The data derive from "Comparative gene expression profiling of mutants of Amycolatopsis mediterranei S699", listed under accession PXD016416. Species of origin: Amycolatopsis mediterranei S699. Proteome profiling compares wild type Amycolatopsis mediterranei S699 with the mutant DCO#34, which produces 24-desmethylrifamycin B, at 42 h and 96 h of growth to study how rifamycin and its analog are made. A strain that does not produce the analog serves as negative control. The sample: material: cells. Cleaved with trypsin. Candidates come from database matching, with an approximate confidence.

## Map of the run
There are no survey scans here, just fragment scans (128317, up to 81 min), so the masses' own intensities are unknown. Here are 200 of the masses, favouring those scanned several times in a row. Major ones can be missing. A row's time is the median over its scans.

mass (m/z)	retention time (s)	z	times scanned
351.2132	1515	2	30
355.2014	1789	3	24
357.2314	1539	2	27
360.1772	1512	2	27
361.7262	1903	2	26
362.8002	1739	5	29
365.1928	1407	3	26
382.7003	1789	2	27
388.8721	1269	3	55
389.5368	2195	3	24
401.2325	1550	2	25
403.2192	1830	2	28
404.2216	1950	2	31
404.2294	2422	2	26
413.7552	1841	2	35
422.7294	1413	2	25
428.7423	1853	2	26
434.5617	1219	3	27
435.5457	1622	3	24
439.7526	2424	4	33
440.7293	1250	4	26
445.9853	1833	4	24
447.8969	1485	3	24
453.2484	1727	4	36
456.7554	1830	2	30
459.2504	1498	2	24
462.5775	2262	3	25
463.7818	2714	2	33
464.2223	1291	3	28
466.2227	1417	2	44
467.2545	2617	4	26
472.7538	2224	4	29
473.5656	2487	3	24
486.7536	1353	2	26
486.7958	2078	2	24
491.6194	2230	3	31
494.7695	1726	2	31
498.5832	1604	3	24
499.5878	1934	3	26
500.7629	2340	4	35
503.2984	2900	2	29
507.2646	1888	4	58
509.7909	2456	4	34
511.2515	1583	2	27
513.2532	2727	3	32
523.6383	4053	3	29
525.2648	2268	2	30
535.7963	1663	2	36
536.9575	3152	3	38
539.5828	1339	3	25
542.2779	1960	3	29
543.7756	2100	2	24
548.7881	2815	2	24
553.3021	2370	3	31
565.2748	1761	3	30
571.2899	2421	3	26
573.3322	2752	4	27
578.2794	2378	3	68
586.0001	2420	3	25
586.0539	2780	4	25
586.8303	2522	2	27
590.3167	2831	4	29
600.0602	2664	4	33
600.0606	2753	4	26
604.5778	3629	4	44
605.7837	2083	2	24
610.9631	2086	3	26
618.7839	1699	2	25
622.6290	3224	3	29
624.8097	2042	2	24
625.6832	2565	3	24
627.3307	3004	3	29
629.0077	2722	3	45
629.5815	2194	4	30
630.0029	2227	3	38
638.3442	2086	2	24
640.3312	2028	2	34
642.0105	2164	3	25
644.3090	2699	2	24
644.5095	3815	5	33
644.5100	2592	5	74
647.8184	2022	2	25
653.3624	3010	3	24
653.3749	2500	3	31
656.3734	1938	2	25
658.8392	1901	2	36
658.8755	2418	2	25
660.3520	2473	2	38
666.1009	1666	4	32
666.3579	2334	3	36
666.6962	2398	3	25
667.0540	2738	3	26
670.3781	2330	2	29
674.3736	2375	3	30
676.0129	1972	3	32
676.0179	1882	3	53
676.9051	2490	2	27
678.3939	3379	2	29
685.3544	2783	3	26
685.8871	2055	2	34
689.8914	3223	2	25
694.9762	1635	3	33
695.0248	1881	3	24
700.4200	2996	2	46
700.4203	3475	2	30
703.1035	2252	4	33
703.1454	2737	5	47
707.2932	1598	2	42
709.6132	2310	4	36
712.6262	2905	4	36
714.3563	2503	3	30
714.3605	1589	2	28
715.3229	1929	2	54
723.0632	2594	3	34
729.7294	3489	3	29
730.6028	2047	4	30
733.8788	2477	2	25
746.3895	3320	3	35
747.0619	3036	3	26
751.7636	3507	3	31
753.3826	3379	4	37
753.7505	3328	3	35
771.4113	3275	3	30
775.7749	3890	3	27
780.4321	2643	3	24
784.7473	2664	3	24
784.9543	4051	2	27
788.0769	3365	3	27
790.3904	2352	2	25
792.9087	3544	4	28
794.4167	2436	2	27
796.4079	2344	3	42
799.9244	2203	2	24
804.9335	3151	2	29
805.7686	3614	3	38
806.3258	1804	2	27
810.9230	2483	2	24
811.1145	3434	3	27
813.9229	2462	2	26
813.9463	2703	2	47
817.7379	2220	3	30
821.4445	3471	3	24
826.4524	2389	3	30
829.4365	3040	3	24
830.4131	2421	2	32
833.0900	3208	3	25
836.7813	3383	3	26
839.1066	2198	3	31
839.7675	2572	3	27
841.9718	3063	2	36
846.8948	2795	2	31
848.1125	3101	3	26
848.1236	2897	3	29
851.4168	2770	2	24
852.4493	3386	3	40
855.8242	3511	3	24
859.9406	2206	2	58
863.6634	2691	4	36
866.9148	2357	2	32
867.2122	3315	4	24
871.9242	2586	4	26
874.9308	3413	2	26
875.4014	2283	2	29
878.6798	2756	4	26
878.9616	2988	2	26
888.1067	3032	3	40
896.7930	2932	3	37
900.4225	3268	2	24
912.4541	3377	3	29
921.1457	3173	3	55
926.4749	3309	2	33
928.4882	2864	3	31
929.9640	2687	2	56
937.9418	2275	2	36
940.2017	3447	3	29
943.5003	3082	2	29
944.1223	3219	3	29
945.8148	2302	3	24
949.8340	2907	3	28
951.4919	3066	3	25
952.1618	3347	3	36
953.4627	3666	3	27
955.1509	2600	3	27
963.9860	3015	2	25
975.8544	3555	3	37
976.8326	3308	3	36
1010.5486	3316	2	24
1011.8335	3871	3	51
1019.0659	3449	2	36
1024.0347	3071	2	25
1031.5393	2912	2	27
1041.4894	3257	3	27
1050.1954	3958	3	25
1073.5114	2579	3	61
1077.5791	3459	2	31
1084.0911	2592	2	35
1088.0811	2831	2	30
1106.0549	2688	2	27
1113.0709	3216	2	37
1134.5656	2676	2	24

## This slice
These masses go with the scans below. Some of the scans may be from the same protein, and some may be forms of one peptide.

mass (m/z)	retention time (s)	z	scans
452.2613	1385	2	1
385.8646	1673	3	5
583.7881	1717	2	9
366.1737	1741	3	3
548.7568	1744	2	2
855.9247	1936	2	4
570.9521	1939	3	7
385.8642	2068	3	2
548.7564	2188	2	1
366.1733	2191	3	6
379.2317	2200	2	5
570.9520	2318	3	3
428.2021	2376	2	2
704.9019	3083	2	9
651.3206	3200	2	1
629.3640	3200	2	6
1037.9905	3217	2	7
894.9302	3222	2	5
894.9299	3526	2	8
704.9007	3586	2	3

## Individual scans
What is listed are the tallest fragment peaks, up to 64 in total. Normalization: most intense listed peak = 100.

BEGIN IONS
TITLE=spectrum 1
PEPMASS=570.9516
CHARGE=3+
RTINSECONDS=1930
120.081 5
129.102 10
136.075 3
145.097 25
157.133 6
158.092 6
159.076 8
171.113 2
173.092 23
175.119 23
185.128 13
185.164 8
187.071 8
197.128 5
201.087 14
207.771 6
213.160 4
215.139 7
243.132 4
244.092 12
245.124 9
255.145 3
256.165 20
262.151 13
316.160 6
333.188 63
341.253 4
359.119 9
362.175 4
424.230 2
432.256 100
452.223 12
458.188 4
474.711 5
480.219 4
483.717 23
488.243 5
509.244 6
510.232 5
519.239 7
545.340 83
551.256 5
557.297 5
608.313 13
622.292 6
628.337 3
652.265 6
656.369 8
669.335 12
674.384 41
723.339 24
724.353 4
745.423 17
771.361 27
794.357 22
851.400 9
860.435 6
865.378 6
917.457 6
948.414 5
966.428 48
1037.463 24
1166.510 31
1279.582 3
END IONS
Interpreted peaks:
ion	m/z
y1+ +R	175.12
y2+ +S	262.15
y3+ +A	333.19
y4+ +V	432.26
y5+ +L	545.34
y6+ +E	674.38
y7+ +A	745.42
y8+ +D	860.44
y9+ +G	917.46
b2+ +TA	173.09
b5+ +AAH	452.22
b6+ +G	509.24
b7+ +V	608.31
b8+ +D	723.34
b8++	362.18
b10+ +AG	851.40
b11+ +D	966.43
b11++	483.72
b12+ +A	1037.46
b12++	519.24
b13+ +E	1166.51
b14+ +L	1279.58
y1-NH3+	158.09
y2-NH3+	245.12
y3-NH3+	316.16
y6-H2O+	656.37
b11-H2O+	948.41
b11-H2O++	474.71
b12-H2O++	510.23
a2+	145.10
a5+	424.23
AS internal	159.08
VA internal	171.11
LV-CO internal	185.16
DA internal	187.07
AE internal	201.09
LV internal	213.16
EL-CO internal	215.14
EL internal	243.13
DAG internal	244.09
DAGD internal	359.12
Candidate: TAAAHGVDAGDAELVASR
Est. probability: 99%
Source protein: Luciferase family protein (RAM_03290, A0A9R0U642)

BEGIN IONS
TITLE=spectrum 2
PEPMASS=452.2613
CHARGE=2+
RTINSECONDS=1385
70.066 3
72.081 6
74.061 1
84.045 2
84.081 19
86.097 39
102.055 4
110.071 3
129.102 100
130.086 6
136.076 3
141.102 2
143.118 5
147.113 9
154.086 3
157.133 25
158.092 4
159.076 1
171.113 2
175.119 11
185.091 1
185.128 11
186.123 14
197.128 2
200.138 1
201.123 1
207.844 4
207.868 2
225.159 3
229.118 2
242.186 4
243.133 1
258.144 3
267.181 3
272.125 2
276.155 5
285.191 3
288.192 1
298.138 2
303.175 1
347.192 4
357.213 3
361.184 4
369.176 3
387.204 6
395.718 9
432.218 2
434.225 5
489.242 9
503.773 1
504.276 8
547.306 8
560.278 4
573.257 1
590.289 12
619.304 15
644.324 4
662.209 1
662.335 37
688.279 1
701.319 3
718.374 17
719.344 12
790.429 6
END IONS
Interpreted peaks:
ion	m/z
y1+ +K	147.11
y2+ +E	276.16
y3+ +A	347.19
y4+ +S	434.23
y5+ +L	547.31
y6+ +D	662.34
y7+ +K	790.43
y7++	395.72
b2+ +LK	242.19
b3+ +D	357.21
y1-H2O+	129.10
y1-NH3+	130.09
y2-H2O+	258.14
y6-H2O+	644.32
y7-NH3++	387.20
b2-NH3+	225.16
immonium E-H2O	84.05
immonium K-NH3	84.08
immonium L/I	86.10
immonium E	102.06
Candidate: LKDLSAEK
Est. probability: 99%
Source protein: Luciferase family protein (RAM_03290, A0A9R0U642)
Further peaks fit a co-eluting peptide: ALETGAADR (2+, m/z 452.23): y1+ 175.12, b2+ 185.13, y3+ 361.18, y4+ 432.22, y5+ 489.24, y6+ 590.29

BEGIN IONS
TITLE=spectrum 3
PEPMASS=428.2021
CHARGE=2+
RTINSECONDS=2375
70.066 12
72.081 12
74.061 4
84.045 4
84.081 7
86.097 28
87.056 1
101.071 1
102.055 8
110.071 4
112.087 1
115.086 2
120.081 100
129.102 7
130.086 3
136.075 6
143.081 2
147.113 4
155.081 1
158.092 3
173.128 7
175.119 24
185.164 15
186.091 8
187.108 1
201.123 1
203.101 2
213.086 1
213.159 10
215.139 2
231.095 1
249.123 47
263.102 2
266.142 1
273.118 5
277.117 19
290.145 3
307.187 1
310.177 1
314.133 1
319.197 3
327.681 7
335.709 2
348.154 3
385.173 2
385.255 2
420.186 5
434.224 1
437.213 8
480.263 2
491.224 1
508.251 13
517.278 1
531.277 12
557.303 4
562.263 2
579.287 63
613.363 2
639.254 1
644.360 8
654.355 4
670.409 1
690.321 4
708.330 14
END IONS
Interpreted peaks:
ion	m/z
y1+ +R	175.12
y2+ +D	290.15
y3+ +F	437.21
y4+ +A	508.25
y5+ +A	579.29
y6+ +E	708.33
b2+ +FE	277.12
b3+ +A	348.15
y1-NH3+	158.09
y2-NH3+	273.12
y3-NH3+	420.19
y4-NH3+	491.22
y5-NH3+	562.26
y6-H2O+	690.32
a2+	249.12
AA-CO internal	115.09
AA internal	143.08
FD internal	263.10
immonium E-H2O	84.05
immonium E	102.06
immonium R-NH3	112.09
immonium F	120.08
Candidate: FEAAFDR
Est. probability: 99%
Source protein: Luciferase family protein (RAM_03290, A0A9R0U642)

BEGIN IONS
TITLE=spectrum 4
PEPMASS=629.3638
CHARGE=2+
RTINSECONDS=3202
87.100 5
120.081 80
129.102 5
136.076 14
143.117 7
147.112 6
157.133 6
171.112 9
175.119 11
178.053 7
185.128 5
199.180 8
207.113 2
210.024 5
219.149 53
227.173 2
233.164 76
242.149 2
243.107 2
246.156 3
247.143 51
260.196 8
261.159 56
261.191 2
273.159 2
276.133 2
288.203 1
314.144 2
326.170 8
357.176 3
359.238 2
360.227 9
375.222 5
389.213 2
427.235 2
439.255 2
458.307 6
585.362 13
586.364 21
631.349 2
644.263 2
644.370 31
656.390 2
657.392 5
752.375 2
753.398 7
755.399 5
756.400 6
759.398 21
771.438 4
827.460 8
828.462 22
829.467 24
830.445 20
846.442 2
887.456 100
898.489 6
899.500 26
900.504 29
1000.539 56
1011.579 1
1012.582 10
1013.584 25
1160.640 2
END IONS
Interpreted peaks:
ion	m/z
y1+ +K	147.11
y2+ +L	260.20
y3+ +D	375.22
y5+ +PI	585.36
y6+ +A	656.39
y8+ +GN	827.46
y9+ +A	898.49
y10+ +L	1011.58
b2+ +VF	247.14
b3+ +L	360.23
y1-H2O+	129.10
a2+	219.15
LAG internal	242.15
AGN internal	243.11
AGNA internal	314.14
PID internal	326.17
FLAG internal	389.21
PIDL internal	439.26
immonium F	120.08
Candidate: VFLAGNAPIDLK
Est. probability: 99%
Source protein: Luciferase family protein (RAM_03290, A0A9R0U642)

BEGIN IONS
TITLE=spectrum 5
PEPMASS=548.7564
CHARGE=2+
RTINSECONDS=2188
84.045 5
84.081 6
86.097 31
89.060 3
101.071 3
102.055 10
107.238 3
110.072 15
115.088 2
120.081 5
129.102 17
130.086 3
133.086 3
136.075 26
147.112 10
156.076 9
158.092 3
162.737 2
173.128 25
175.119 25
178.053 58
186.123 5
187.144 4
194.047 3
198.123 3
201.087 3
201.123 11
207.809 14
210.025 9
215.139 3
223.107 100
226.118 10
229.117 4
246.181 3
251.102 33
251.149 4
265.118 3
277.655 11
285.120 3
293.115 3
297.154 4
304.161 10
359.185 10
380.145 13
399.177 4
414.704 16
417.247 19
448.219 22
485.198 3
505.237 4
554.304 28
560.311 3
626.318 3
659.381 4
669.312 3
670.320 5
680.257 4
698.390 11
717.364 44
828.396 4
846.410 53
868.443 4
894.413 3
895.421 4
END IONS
Interpreted peaks:
ion	m/z
y1+ +R	175.12
y2+ +E	304.16
y3+ +L	417.25
y4+ +H	554.30
y4++	277.66
y5+ +Y	717.36
y5++	359.19
y6+ +E	846.41
y7++ +Y	505.24
b2+ +SY	251.10
b3+ +E	380.15
b5+ +YH	680.26
y1-NH3+	158.09
y6-H2O+	828.40
y6-H2O++	414.70
a2+	223.11
HL internal	251.15
YE-CO internal	265.12
YE internal	293.12
immonium E-H2O	84.05
immonium L/I	86.10
immonium E	102.06
immonium H	110.07
immonium Y	136.08
Candidate: SYEYHLER
Est. probability: 99%
Source protein: Luciferase family protein (RAM_03290, A0A9R0U642)

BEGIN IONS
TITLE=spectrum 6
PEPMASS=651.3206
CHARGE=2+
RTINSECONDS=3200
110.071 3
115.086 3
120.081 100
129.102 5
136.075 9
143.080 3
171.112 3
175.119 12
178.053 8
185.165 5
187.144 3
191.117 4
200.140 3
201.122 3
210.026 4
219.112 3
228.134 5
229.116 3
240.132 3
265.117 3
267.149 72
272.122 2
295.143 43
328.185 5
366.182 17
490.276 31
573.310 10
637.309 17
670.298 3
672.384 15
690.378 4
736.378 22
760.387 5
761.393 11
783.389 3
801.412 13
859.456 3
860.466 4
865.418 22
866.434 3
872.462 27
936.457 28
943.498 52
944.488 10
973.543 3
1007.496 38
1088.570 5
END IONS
Interpreted peaks:
ion	m/z
y1+ +R	175.12
y4+ +PAF	490.28
y5+ +M(+15.99)	637.31
y6+ +V	736.38
y7+ +E	865.42
y8+ +A	936.46
y9+ +A	1007.50
b2+ +FF	295.14
b3+ +A	366.18
y5-CH4SO+	573.31
y6-CH4SO+	672.38
y8-CH4SO+	872.46
y9-CH4SO+	943.50
a2+	267.15
AA-CO internal	115.09
AA internal	143.08
FA-CO internal	191.12
EV-CO internal	201.12
FA internal	219.11
EV internal	229.12
AAE internal	272.12
immonium F	120.08
Candidate: FFAAEVM(+15.99)PAFR
Est. probability: 99%
Source protein: Luciferase family protein (RAM_03290, A0A9R0U642)

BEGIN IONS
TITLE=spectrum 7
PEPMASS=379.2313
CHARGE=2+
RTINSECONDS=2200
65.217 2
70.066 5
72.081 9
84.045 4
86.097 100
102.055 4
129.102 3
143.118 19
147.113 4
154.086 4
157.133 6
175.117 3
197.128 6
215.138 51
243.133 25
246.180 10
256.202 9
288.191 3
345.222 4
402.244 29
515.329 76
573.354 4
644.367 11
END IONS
Interpreted peaks:
ion	m/z
y1+ +R	175.12
y3+ +LG	345.22
y4+ +G	402.24
y5+ +L	515.33
y6+ +E	644.37
b2+ +LE	243.13
a2+	215.14
immonium E-H2O	84.05
immonium L/I	86.10
immonium E	102.06
Candidate: LELGLGR
Est. probability: 98%
Source protein: Luciferase family protein (RAM_03290, A0A9R0U642)

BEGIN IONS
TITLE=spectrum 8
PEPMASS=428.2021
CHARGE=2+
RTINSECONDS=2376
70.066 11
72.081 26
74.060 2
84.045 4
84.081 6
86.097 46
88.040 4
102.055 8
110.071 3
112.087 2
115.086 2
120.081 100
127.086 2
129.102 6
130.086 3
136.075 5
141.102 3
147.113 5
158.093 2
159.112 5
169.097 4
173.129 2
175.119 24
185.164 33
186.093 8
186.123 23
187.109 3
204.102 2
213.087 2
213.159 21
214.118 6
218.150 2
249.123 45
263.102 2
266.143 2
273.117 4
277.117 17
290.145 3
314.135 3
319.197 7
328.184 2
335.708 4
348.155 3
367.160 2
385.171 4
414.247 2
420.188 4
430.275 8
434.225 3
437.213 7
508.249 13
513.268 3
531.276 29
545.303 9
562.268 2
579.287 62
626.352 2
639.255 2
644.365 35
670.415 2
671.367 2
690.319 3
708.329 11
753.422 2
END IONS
Same precursor as scan 3 and at about the same time. The peaks in common include scan 3's b2+, b3+, y1+, y2+, y3+, y4+, y5+ and y6+.
Interpreted peaks:
ion	m/z
y1+ +R	175.12
y2+ +D	290.15
y3+ +F	437.21
y4+ +A	508.25
y5+ +A	579.29
y6+ +E	708.33
b2+ +FE	277.12
b3+ +A	348.16
y1-NH3+	158.09
y2-NH3+	273.12
y3-NH3+	420.19
y6-H2O+	690.32
a2+	249.12
FD internal	263.10
immonium E-H2O	84.05
immonium D	88.04
immonium E	102.06
immonium R-NH3	112.09
immonium F	120.08
Candidate: FEAAFDR
Est. probability: 99%
Source protein: Luciferase family protein (RAM_03290, A0A9R0U642)

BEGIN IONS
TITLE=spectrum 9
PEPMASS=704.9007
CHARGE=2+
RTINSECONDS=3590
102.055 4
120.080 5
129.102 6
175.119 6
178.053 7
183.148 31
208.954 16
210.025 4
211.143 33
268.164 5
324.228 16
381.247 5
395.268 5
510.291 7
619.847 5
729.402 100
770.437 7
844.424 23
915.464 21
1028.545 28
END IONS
Interpreted peaks:
ion	m/z
y1+ +R	175.12
y7+	729.40
y8+ +D	844.42
y9+ +A	915.46
y10+ +L	1028.55
y12++ +PI	619.85
b3+ +GLP	268.16
b4+ +I	381.25
LP-CO internal	183.15
LP internal	211.14
LPI internal	324.23
PILAD internal	510.29
immonium F	120.08
Candidate: GLPILADPAAPFAR
Est. probability: 99%
Source protein: Luciferase family protein (RAM_03290, A0A9R0U642)

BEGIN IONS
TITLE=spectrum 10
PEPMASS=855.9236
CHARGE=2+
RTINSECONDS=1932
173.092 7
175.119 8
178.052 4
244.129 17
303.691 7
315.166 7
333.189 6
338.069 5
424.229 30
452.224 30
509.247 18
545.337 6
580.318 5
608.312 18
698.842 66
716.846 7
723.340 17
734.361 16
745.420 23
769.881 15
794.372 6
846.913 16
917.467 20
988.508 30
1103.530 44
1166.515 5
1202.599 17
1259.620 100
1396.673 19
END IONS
Same neutral mass as scan 1, at another charge and at about the same time. Recurring here: that scan's b7+, b8+, b13+, y1+, y3+, y5+, y7+ and y9+.
Interpreted peaks:
ion	m/z
y1+ +R	175.12
y3+ +AS	333.19
y5+ +LV	545.34
y7+ +AE	745.42
y9+ +GD	917.47
y10+ +A	988.51
y11+ +D	1103.53
y12+ +V	1202.60
y13+ +G	1259.62
y14+ +H	1396.67
y14++	698.84
y15++ +A	734.36
y16++ +A	769.88
b2+ +TA	173.09
b3+ +A	244.13
b4+ +A	315.17
b5+ +H	452.22
b6+ +G	509.25
b7+ +V	608.31
b8+ +D	723.34
b9+ +A	794.37
b13+	1166.52
a5+	424.23
a7+	580.32
p-H2O++	846.91
Candidate: TAAAHGVDAGDAELVASR
Est. probability: 99%
Source protein: Luciferase family protein (RAM_03290, A0A9R0U642)

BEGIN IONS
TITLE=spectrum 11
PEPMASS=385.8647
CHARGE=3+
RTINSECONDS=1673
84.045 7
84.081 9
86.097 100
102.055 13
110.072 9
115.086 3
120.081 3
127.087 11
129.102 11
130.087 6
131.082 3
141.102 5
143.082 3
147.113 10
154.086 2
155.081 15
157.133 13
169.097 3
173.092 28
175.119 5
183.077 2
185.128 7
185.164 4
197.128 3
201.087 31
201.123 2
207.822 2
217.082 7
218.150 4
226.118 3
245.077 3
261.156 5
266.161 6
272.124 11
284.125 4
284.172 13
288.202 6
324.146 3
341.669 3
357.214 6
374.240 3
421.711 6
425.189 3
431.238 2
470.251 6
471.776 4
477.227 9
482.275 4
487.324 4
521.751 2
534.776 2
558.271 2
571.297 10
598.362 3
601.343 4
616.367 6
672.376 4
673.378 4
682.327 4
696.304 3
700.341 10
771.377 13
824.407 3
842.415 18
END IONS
Interpreted peaks:
ion	m/z
y1+ +K	147.11
y2+ +H	284.17
y3+ +W	470.25
y4+ +T	571.30
y5+ +E	700.34
y6+ +A	771.38
y7+ +A	842.42
y7++	421.71
y9++ +AE	521.75
b2+ +IA	185.13
y1-H2O+	129.10
y1-NH3+	130.09
y2-H2O+	266.16
y5-H2O+	682.33
y5-H2O++	341.67
y7-H2O+	824.41
y8-H2O++	477.23
a2+	157.13
AA-CO internal	115.09
AA internal	143.08
AE-CO internal	173.09
AE-H2O internal	183.08
AE internal	201.09
AEA internal	272.12
WH internal	324.15
TWH internal	425.19
immonium E-H2O	84.05
immonium K-NH3	84.08
immonium L/I	86.10
immonium E	102.06
immonium H	110.07
Candidate: IAEAAETWHK
Est. probability: 99%
Source protein: Luciferase family protein (RAM_03290, A0A9R0U642)
Further peaks fit a co-eluting peptide: GPELLNK (2+, m/z 385.72): b2+ 155.08, y2+ 261.16, b3+ 284.13, y3+ 374.24, y4+ 487.32, y5+ 616.37

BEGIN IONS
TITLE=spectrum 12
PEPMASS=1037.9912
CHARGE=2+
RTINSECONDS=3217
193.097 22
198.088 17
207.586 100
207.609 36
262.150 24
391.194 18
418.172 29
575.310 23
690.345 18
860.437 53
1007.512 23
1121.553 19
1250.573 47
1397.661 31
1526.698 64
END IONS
Interpreted peaks:
ion	m/z
y2+ +SR	262.15
y3+ +E	391.19
y5+ +LA	575.31
y6+ +D	690.35
y8+ +GL	860.44
y9+ +F	1007.51
y10+ +N	1121.55
y12+ +FE	1397.66
y13+ +E	1526.70
b4-H2O+	418.17
a2+	193.10
Candidate: GYQSIEFENFGLDLAESR
Est. probability: 99%
Source protein: Luciferase family protein (RAM_03290, A0A9R0U642)

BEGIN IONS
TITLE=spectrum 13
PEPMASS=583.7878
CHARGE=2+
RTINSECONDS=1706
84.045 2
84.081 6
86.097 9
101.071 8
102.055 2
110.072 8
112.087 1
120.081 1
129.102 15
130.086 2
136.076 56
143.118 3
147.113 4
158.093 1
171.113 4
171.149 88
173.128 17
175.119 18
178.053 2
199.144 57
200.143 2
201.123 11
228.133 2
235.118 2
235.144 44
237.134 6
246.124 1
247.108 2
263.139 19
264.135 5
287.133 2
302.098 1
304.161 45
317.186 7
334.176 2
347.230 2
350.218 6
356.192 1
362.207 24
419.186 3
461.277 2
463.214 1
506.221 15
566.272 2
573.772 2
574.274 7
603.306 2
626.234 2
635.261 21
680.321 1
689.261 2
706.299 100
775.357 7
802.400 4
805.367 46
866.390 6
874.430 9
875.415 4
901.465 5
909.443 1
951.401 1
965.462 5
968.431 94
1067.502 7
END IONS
Interpreted peaks:
ion	m/z
y1+ +R	175.12
y2+ +E	304.16
y3+ +D	419.19
y4+ +S	506.22
y5+ +E	635.26
y6+ +A	706.30
y7+ +V	805.37
y8+ +Y	968.43
y9+ +V	1067.50
b2+ +VV	199.14
b3+ +Y	362.21
b4+ +V	461.28
y1-NH3+	158.09
y2-NH3+	287.13
y8-NH3+	951.40
a2+	171.15
VA-CO internal	143.12
VA internal	171.11
VY-CO internal	235.14
VY internal	263.14
YVA internal	334.18
YVAE internal	463.21
immonium E-H2O	84.05
immonium E	102.06
immonium R-NH3	112.09
immonium Y	136.08
Candidate: VVYVAESDER
Est. probability: 99%
Source protein: Luciferase family protein (RAM_03290, A0A9R0U642)

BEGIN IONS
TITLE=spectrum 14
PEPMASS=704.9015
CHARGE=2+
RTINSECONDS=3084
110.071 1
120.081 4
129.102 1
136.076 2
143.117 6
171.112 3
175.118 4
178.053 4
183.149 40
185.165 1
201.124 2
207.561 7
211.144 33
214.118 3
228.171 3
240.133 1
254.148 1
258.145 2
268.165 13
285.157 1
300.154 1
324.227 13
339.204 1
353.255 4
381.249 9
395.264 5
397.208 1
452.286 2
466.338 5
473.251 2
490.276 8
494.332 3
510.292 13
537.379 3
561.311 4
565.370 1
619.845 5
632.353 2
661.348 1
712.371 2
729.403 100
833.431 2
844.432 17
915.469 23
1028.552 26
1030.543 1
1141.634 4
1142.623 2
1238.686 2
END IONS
The same precursor as scan 9, but 8 min earlier. Shared peaks include that scan's b3+, b4+, y1+, y7+, y8+, y9+, y10+ and y12++.
Interpreted peaks:
ion	m/z
y1+ +R	175.12
y4+ +PFA	490.28
y5+ +A	561.31
y6+ +A	632.35
y7+ +P	729.40
y8+ +D	844.43
y9+ +A	915.47
y10+ +L	1028.55
y11+ +I	1141.63
y12+ +P	1238.69
y12++	619.85
b2+ +GL	171.11
b3+ +P	268.17
b4+ +I	381.25
b5+ +L	494.33
b6+ +A	565.37
y4-NH3+	473.25
y7-NH3+	712.37
a2+	143.12
a4+	353.26
a5+	466.34
LP-CO internal	183.15
LP internal	211.14
PAA internal	240.13
LAD internal	300.15
LPI internal	324.23
PILA internal	395.26
LADP internal	397.21
PILAD internal	510.29
immonium F	120.08
Candidate: GLPILADPAAPFAR
Est. probability: 99%
Source protein: Luciferase family protein (RAM_03290, A0A9R0U642)

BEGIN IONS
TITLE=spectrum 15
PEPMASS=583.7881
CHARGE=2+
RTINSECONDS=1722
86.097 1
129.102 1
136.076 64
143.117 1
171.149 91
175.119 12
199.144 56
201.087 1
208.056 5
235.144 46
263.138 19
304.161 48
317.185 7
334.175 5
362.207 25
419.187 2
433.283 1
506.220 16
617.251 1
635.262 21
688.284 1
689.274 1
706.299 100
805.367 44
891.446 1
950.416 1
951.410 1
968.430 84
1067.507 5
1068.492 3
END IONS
The same precursor as scan 13 and at about the same time. Recurring here: scan 13's y2+, y3+, y4+, y5+, y6+, y7+, y8+ and y9+.
Interpreted peaks:
ion	m/z
y1+ +R	175.12
y2+ +E	304.16
y3+ +D	419.19
y4+ +S	506.22
y5+ +E	635.26
y6+ +A	706.30
y7+ +V	805.37
y8+ +Y	968.43
y9+ +V	1067.51
b2+ +VV	199.14
b3+ +Y	362.21
y5-H2O+	617.25
y6-H2O+	688.28
y6-NH3+	689.27
y8-H2O+	950.42
y8-NH3+	951.41
a2+	171.15
AE internal	201.09
VY-CO internal	235.14
VY internal	263.14
YVA internal	334.18
immonium Y	136.08
Candidate: VVYVAESDER
Est. probability: 99%
Source protein: Luciferase family protein (RAM_03290, A0A9R0U642)

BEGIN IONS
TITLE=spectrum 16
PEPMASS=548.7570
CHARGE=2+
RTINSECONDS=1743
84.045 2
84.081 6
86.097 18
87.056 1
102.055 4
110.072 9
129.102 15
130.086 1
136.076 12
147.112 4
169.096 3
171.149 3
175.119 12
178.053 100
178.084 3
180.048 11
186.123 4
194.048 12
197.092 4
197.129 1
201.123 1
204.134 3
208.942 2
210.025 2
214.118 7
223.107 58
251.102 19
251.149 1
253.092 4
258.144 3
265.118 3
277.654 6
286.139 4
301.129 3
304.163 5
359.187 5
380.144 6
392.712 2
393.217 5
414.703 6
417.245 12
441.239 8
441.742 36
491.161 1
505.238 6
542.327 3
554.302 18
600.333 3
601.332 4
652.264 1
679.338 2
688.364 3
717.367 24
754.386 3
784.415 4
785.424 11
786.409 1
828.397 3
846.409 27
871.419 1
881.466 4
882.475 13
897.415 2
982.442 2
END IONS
The same precursor as scan 5, but 7 min earlier. Shared peaks include scan 5's y2+, y3+, y4+, y4++, y5+, y5++, y6+ and y7++.
Interpreted peaks:
ion	m/z
y1+ +R	175.12
y2+ +E	304.16
y3+ +L	417.25
y4+ +H	554.30
y4++	277.65
y5+ +Y	717.37
y5++	359.19
y6+ +E	846.41
y7++ +Y	505.24
b2+ +SY	251.10
b3+ +E	380.14
y6-H2O+	828.40
y6-H2O++	414.70
a2+	223.11
HL internal	251.15
YH internal	301.13
immonium E-H2O	84.05
immonium L/I	86.10
immonium E	102.06
immonium H	110.07
immonium Y	136.08
Candidate: SYEYHLER
Est. probability: 99%
Source protein: Luciferase family protein (RAM_03290, A0A9R0U642)

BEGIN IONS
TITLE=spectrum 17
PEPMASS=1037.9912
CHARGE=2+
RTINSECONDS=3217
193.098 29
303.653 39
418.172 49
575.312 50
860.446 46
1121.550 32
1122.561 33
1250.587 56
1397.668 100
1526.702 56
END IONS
The same precursor as scan 12 and at about the same time. Shared peaks include scan 12's y5+, y8+, y10+, y12+ and y13+.
Interpreted peaks:
ion	m/z
y5+	575.31
y8+ +GLD	860.45
y10+ +NF	1121.55
y11+ +E	1250.59
y12+ +F	1397.67
y13+ +E	1526.70
b4-H2O+	418.17
a2+	193.10
y10+ isotope	1122.56
Candidate: GYQSIEFENFGLDLAESR
Est. probability: 90%
Source protein: Luciferase family protein (RAM_03290, A0A9R0U642)

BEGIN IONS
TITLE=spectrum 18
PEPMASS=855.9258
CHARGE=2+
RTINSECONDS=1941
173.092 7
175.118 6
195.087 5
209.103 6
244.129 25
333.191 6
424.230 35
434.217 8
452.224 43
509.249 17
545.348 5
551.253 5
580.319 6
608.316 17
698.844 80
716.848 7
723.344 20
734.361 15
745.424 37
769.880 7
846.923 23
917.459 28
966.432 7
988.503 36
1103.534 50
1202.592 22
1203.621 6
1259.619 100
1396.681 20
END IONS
Same neutral mass as scan 1, at another charge and at about the same time. Shared peaks include scan 1's b7+, b8+, b11+, y1+, y3+, y5+, y7+ and y9+.
Interpreted peaks:
ion	m/z
y1+ +R	175.12
y3+ +AS	333.19
y5+ +LV	545.35
y7+ +AE	745.42
y9+ +GD	917.46
y10+ +A	988.50
y11+ +D	1103.53
y12+ +V	1202.59
y13+ +G	1259.62
y14+ +H	1396.68
y14++	698.84
y15++ +A	734.36
y16++ +A	769.88
b2+ +TA	173.09
b3+ +A	244.13
b5+ +AH	452.22
b6+ +G	509.25
b7+ +V	608.32
b8+ +D	723.34
b11+ +AGD	966.43
b5-H2O+	434.22
a5+	424.23
a7+	580.32
p-H2O++	846.92
HG internal	195.09
AH internal	209.10
Candidate: TAAAHGVDAGDAELVASR
Est. probability: 99%
Source protein: Luciferase family protein (RAM_03290, A0A9R0U642)

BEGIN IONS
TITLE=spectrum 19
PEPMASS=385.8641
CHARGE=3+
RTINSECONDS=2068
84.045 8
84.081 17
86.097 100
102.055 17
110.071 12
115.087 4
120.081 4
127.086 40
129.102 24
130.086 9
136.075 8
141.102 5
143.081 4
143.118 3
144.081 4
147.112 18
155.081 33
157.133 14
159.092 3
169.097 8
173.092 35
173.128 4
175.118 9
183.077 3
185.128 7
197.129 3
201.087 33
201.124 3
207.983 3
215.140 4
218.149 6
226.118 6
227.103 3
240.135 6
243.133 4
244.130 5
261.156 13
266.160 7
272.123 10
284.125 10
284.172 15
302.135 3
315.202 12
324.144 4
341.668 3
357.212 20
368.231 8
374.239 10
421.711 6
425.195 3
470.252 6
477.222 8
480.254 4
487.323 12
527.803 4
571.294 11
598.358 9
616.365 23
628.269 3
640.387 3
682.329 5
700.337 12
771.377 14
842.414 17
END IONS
The same precursor as scan 11, but 7 min later. The peaks in common include scan 11's y1+, y2+, y3+, y4+, y5+, y6+, y7+ and y7++.
Interpreted peaks:
ion	m/z
y1+ +K	147.11
y2+ +H	284.17
y3+ +W	470.25
y4+ +T	571.29
y5+ +E	700.34
y6+ +A	771.38
y7+ +A	842.41
y7++	421.71
b2+ +IA	185.13
y1-H2O+	129.10
y1-NH3+	130.09
y2-H2O+	266.16
y5-H2O+	682.33
y5-H2O++	341.67
y8-H2O++	477.22
a2+	157.13
AEA internal	272.12
AET internal	302.14
TWH internal	425.20
immonium E-H2O	84.05
immonium K-NH3	84.08
immonium L/I	86.10
immonium E	102.06
immonium H	110.07
immonium W	159.09
Candidate: IAEAAETWHK
Est. probability: 99%
Source protein: Luciferase family protein (RAM_03290, A0A9R0U642)
Further peaks fit a co-eluting peptide: GPELLNK (2+, m/z 385.72): b2+ 155.08, y2+ 261.16, b3+ 284.13, y3+ 374.24, y4+ 487.32, y5+ 616.37

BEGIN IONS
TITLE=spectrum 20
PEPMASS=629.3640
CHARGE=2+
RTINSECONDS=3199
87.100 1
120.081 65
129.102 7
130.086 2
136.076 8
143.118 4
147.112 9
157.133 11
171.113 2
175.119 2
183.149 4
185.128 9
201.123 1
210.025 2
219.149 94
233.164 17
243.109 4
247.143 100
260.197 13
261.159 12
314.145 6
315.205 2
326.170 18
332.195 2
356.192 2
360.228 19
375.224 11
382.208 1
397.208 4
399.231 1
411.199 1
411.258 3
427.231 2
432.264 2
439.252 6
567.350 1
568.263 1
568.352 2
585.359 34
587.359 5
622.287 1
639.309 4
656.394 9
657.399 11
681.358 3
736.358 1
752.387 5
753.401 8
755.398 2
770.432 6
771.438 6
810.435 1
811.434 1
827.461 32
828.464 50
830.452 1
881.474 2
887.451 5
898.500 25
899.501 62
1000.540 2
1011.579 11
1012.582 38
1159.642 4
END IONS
The same precursor as scan 4 and at about the same time. Recurring here: that scan's y1+, y2+, y3+, y5+, y6+, y8+, y9+ and y10+.
Interpreted peaks:
ion	m/z
y1+ +K	147.11
y2+ +L	260.20
y3+ +D	375.22
y5+ +PI	585.36
y6+ +A	656.39
y8+ +GN	827.46
y9+ +A	898.50
y10+ +L	1011.58
b2+ +VF	247.14
b3+ +L	360.23
y1-H2O+	129.10
y1-NH3+	130.09
y5-H2O+	567.35
y8-NH3+	810.44
y9-NH3+	881.47
b8-NH3+	753.40
a2+	219.15
LA-CO internal	157.13
LA internal	185.13
FL-CO internal	233.16
AGN internal	243.11
FL internal	261.16
AGNA internal	314.15
PID internal	326.17
FLA internal	332.20
LAGN internal	356.19
APID internal	397.21
PIDL internal	439.25
immonium F	120.08
y8-NH3+ isotope	811.43
Candidate: VFLAGNAPIDLK
Est. probability: 99%
Source protein: Luciferase family protein (RAM_03290, A0A9R0U642)

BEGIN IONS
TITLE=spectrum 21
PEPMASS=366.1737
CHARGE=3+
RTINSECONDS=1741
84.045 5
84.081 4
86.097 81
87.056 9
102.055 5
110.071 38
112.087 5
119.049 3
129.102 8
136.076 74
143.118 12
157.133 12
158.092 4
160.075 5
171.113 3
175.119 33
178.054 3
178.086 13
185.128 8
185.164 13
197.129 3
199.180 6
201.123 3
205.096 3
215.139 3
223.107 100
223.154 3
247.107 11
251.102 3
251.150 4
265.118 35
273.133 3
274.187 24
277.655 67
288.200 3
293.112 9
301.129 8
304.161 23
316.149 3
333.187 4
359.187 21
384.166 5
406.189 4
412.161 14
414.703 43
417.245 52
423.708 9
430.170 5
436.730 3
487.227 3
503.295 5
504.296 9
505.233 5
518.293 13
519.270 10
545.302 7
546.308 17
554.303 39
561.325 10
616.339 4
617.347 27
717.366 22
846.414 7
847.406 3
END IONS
The same neutral mass as scan 16, in a different charge state and at about the same time. Recurring here: that scan's y1+, y2+, y3+, y4+, y4++, y5+, y5++ and y6+.
Interpreted peaks:
ion	m/z
y1+ +R	175.12
y2+ +E	304.16
y3+ +L	417.25
y4+ +H	554.30
y4++	277.66
y5+ +Y	717.37
y5++	359.19
y6+ +E	846.41
y6++	423.71
b2+ +SY	251.10
y1-NH3+	158.09
y6-H2O++	414.70
a2+	223.11
HL-CO internal	223.15
HL internal	251.15
YE-CO internal	265.12
YH-CO internal	273.13
YE internal	293.11
YH internal	301.13
EYH-H2O internal	412.16
EYH internal	430.17
immonium E-H2O	84.05
immonium L/I	86.10
immonium E	102.06
immonium H	110.07
immonium R-NH3	112.09
immonium Y	136.08
Candidate: SYEYHLER
Est. probability: 99%
Source protein: Luciferase family protein (RAM_03290, A0A9R0U642)

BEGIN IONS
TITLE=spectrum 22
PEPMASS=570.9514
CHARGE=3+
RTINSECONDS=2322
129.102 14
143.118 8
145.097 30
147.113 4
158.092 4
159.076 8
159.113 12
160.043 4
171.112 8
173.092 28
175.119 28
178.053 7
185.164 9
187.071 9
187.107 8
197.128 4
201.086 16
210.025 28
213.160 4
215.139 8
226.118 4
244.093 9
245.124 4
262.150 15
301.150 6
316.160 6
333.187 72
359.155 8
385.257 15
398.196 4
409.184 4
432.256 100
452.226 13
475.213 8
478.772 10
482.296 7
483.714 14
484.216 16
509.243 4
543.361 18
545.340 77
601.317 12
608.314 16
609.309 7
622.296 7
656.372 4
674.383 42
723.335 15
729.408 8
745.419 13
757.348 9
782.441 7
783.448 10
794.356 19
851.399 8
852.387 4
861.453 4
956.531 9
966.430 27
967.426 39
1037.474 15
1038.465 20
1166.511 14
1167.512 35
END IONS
Same neutral mass as scan 10, in a different charge state, but 6 min later. The peaks in common include scan 10's b6+, b7+, b8+, b13+, y1+, y3+, y5+ and y7+.
Interpreted peaks:
ion	m/z
y1+ +R	175.12
y2+ +S	262.15
y3+ +A	333.19
y4+ +V	432.26
y5+ +L	545.34
y6+ +E	674.38
y7+ +A	745.42
b2+ +TA	173.09
b5+ +AAH	452.23
b6+ +G	509.24
b7+ +V	608.31
b8+ +D	723.34
b10+ +AG	851.40
b11+ +D	966.43
b11++	483.71
b12+ +A	1037.47
b13+ +E	1166.51
y1-NH3+	158.09
y2-NH3+	245.12
y3-NH3+	316.16
y6-H2O+	656.37
b3-H2O+	226.12
a2+	145.10
VA-CO internal	143.12
AS internal	159.08
VA internal	171.11
LV-CO internal	185.16
DA internal	187.07
AE internal	201.09
LV internal	213.16
DAG internal	244.09
HGVD internal	409.18
b11++ isotope	484.22
Candidate: TAAAHGVDAGDAELVASR
Est. probability: 99%
Source protein: Luciferase family protein (RAM_03290, A0A9R0U642)

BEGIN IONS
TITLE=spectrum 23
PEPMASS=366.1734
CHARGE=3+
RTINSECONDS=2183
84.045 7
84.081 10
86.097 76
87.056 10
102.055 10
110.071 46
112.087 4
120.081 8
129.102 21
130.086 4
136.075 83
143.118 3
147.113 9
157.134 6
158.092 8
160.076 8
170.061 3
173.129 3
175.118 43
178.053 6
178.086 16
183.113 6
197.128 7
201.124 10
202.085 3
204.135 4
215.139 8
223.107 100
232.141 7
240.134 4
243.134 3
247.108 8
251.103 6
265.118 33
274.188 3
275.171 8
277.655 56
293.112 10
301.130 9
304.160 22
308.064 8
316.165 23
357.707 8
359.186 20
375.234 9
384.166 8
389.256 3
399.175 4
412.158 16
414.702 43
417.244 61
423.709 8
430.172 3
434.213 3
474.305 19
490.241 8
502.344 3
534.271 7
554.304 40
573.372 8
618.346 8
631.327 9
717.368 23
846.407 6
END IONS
Same neutral mass as scan 5, in a different charge state and at about the same time. Shared peaks include scan 5's y1+, y2+, y3+, y4+, y4++, y5+, y5++ and y6+.
Interpreted peaks:
ion	m/z
y1+ +R	175.12
y2+ +E	304.16
y3+ +L	417.24
y4+ +H	554.30
y4++	277.66
y5+ +Y	717.37
y5++	359.19
y6+ +E	846.41
y6++	423.71
b2+ +SY	251.10
y1-NH3+	158.09
y6-H2O++	414.70
a2+	223.11
LE-CO internal	215.14
LE internal	243.13
YE-CO internal	265.12
YE internal	293.11
YH internal	301.13
EYH-H2O internal	412.16
EYH internal	430.17
immonium E-H2O	84.05
immonium L/I	86.10
immonium E	102.06
immonium H	110.07
immonium R-NH3	112.09
immonium Y	136.08
Candidate: SYEYHLER
Est. probability: 99%
Source protein: Luciferase family protein (RAM_03290, A0A9R0U642)

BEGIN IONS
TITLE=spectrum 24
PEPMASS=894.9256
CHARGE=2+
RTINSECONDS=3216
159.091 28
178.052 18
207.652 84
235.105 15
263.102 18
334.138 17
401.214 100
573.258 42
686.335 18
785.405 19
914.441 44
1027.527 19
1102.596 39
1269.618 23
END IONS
Interpreted peaks:
ion	m/z
y3+ +PER	401.21
y5+ +GD	573.26
y6+ +I	686.34
y7+ +V	785.41
y8+ +E	914.44
y9+ +L	1027.53
y11+ +NQ	1269.62
b2+ +DF	263.10
b3+ +A	334.14
a2+	235.11
immonium W	159.09
Candidate: DFAWNQLEVIGDPER
Est. probability: 90%
Source protein: Luciferase family protein (RAM_03290, A0A9R0U642)

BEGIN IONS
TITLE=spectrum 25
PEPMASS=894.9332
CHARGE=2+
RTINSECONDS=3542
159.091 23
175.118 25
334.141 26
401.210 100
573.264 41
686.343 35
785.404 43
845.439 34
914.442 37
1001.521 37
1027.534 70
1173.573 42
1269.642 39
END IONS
Same precursor as scan 24, but 5 min later. Shared peaks include scan 24's b3+, y3+, y5+, y6+, y7+, y8+, y9+ and y11+.
Interpreted peaks:
ion	m/z
y1+ +R	175.12
y3+ +PE	401.21
y5+ +GD	573.26
y6+ +I	686.34
y7+ +V	785.40
y8+ +E	914.44
y9+ +L	1027.53
y11+ +NQ	1269.64
b3+ +DFA	334.14
immonium W	159.09
Candidate: DFAWNQLEVIGDPER
Est. probability: 99%
Source protein: Luciferase family protein (RAM_03290, A0A9R0U642)

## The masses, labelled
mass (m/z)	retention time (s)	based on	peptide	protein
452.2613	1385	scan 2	LKDLSAEK	Luciferase family protein (A0A9R0U642)
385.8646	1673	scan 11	IAEAAETWHK	Luciferase family protein (A0A9R0U642)
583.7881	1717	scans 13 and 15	VVYVAESDER	Luciferase family protein (A0A9R0U642)
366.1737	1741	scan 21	SYEYHLER	Luciferase family protein (A0A9R0U642)
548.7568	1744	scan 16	SYEYHLER	Luciferase family protein (A0A9R0U642)
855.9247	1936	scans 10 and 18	TAAAHGVDAGDAELVASR	Luciferase family protein (A0A9R0U642)
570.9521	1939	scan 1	TAAAHGVDAGDAELVASR	Luciferase family protein (A0A9R0U642)
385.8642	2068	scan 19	IAEAAETWHK	Luciferase family protein (A0A9R0U642)
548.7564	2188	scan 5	SYEYHLER	Luciferase family protein (A0A9R0U642)
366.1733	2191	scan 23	SYEYHLER	Luciferase family protein (A0A9R0U642)
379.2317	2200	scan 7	LELGLGR	Luciferase family protein (A0A9R0U642)
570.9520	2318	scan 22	TAAAHGVDAGDAELVASR	Luciferase family protein (A0A9R0U642)
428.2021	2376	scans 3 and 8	FEAAFDR	Luciferase family protein (A0A9R0U642)
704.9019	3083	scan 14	GLPILADPAAPFAR	Luciferase family protein (A0A9R0U642)
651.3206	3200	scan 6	FFAAEVM(+15.99)PAFR	Luciferase family protein (A0A9R0U642)
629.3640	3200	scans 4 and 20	VFLAGNAPIDLK	Luciferase family protein (A0A9R0U642)
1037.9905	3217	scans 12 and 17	GYQSIEFENFGLDLAESR	Luciferase family protein (A0A9R0U642)
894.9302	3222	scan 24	DFAWNQLEVIGDPER	Luciferase family protein (A0A9R0U642)
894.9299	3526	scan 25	DFAWNQLEVIGDPER	Luciferase family protein (A0A9R0U642)
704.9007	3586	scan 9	GLPILADPAAPFAR	Luciferase family protein (A0A9R0U642)

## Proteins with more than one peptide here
- Scans 1, 2, 3, 4, 5, 6, 7, 8, 9, 10, 11, 12, 13, 14, 15, 16, 17, 18, 19, 20, 21, 22, 23, 24 and 25: 12 peptides of Luciferase family protein (RAM_03290, A0A9R0U642). These scans cover residues 106-130, 193-244, 252-258, 261-272, 279-309 and 346-356 of its 356 residues.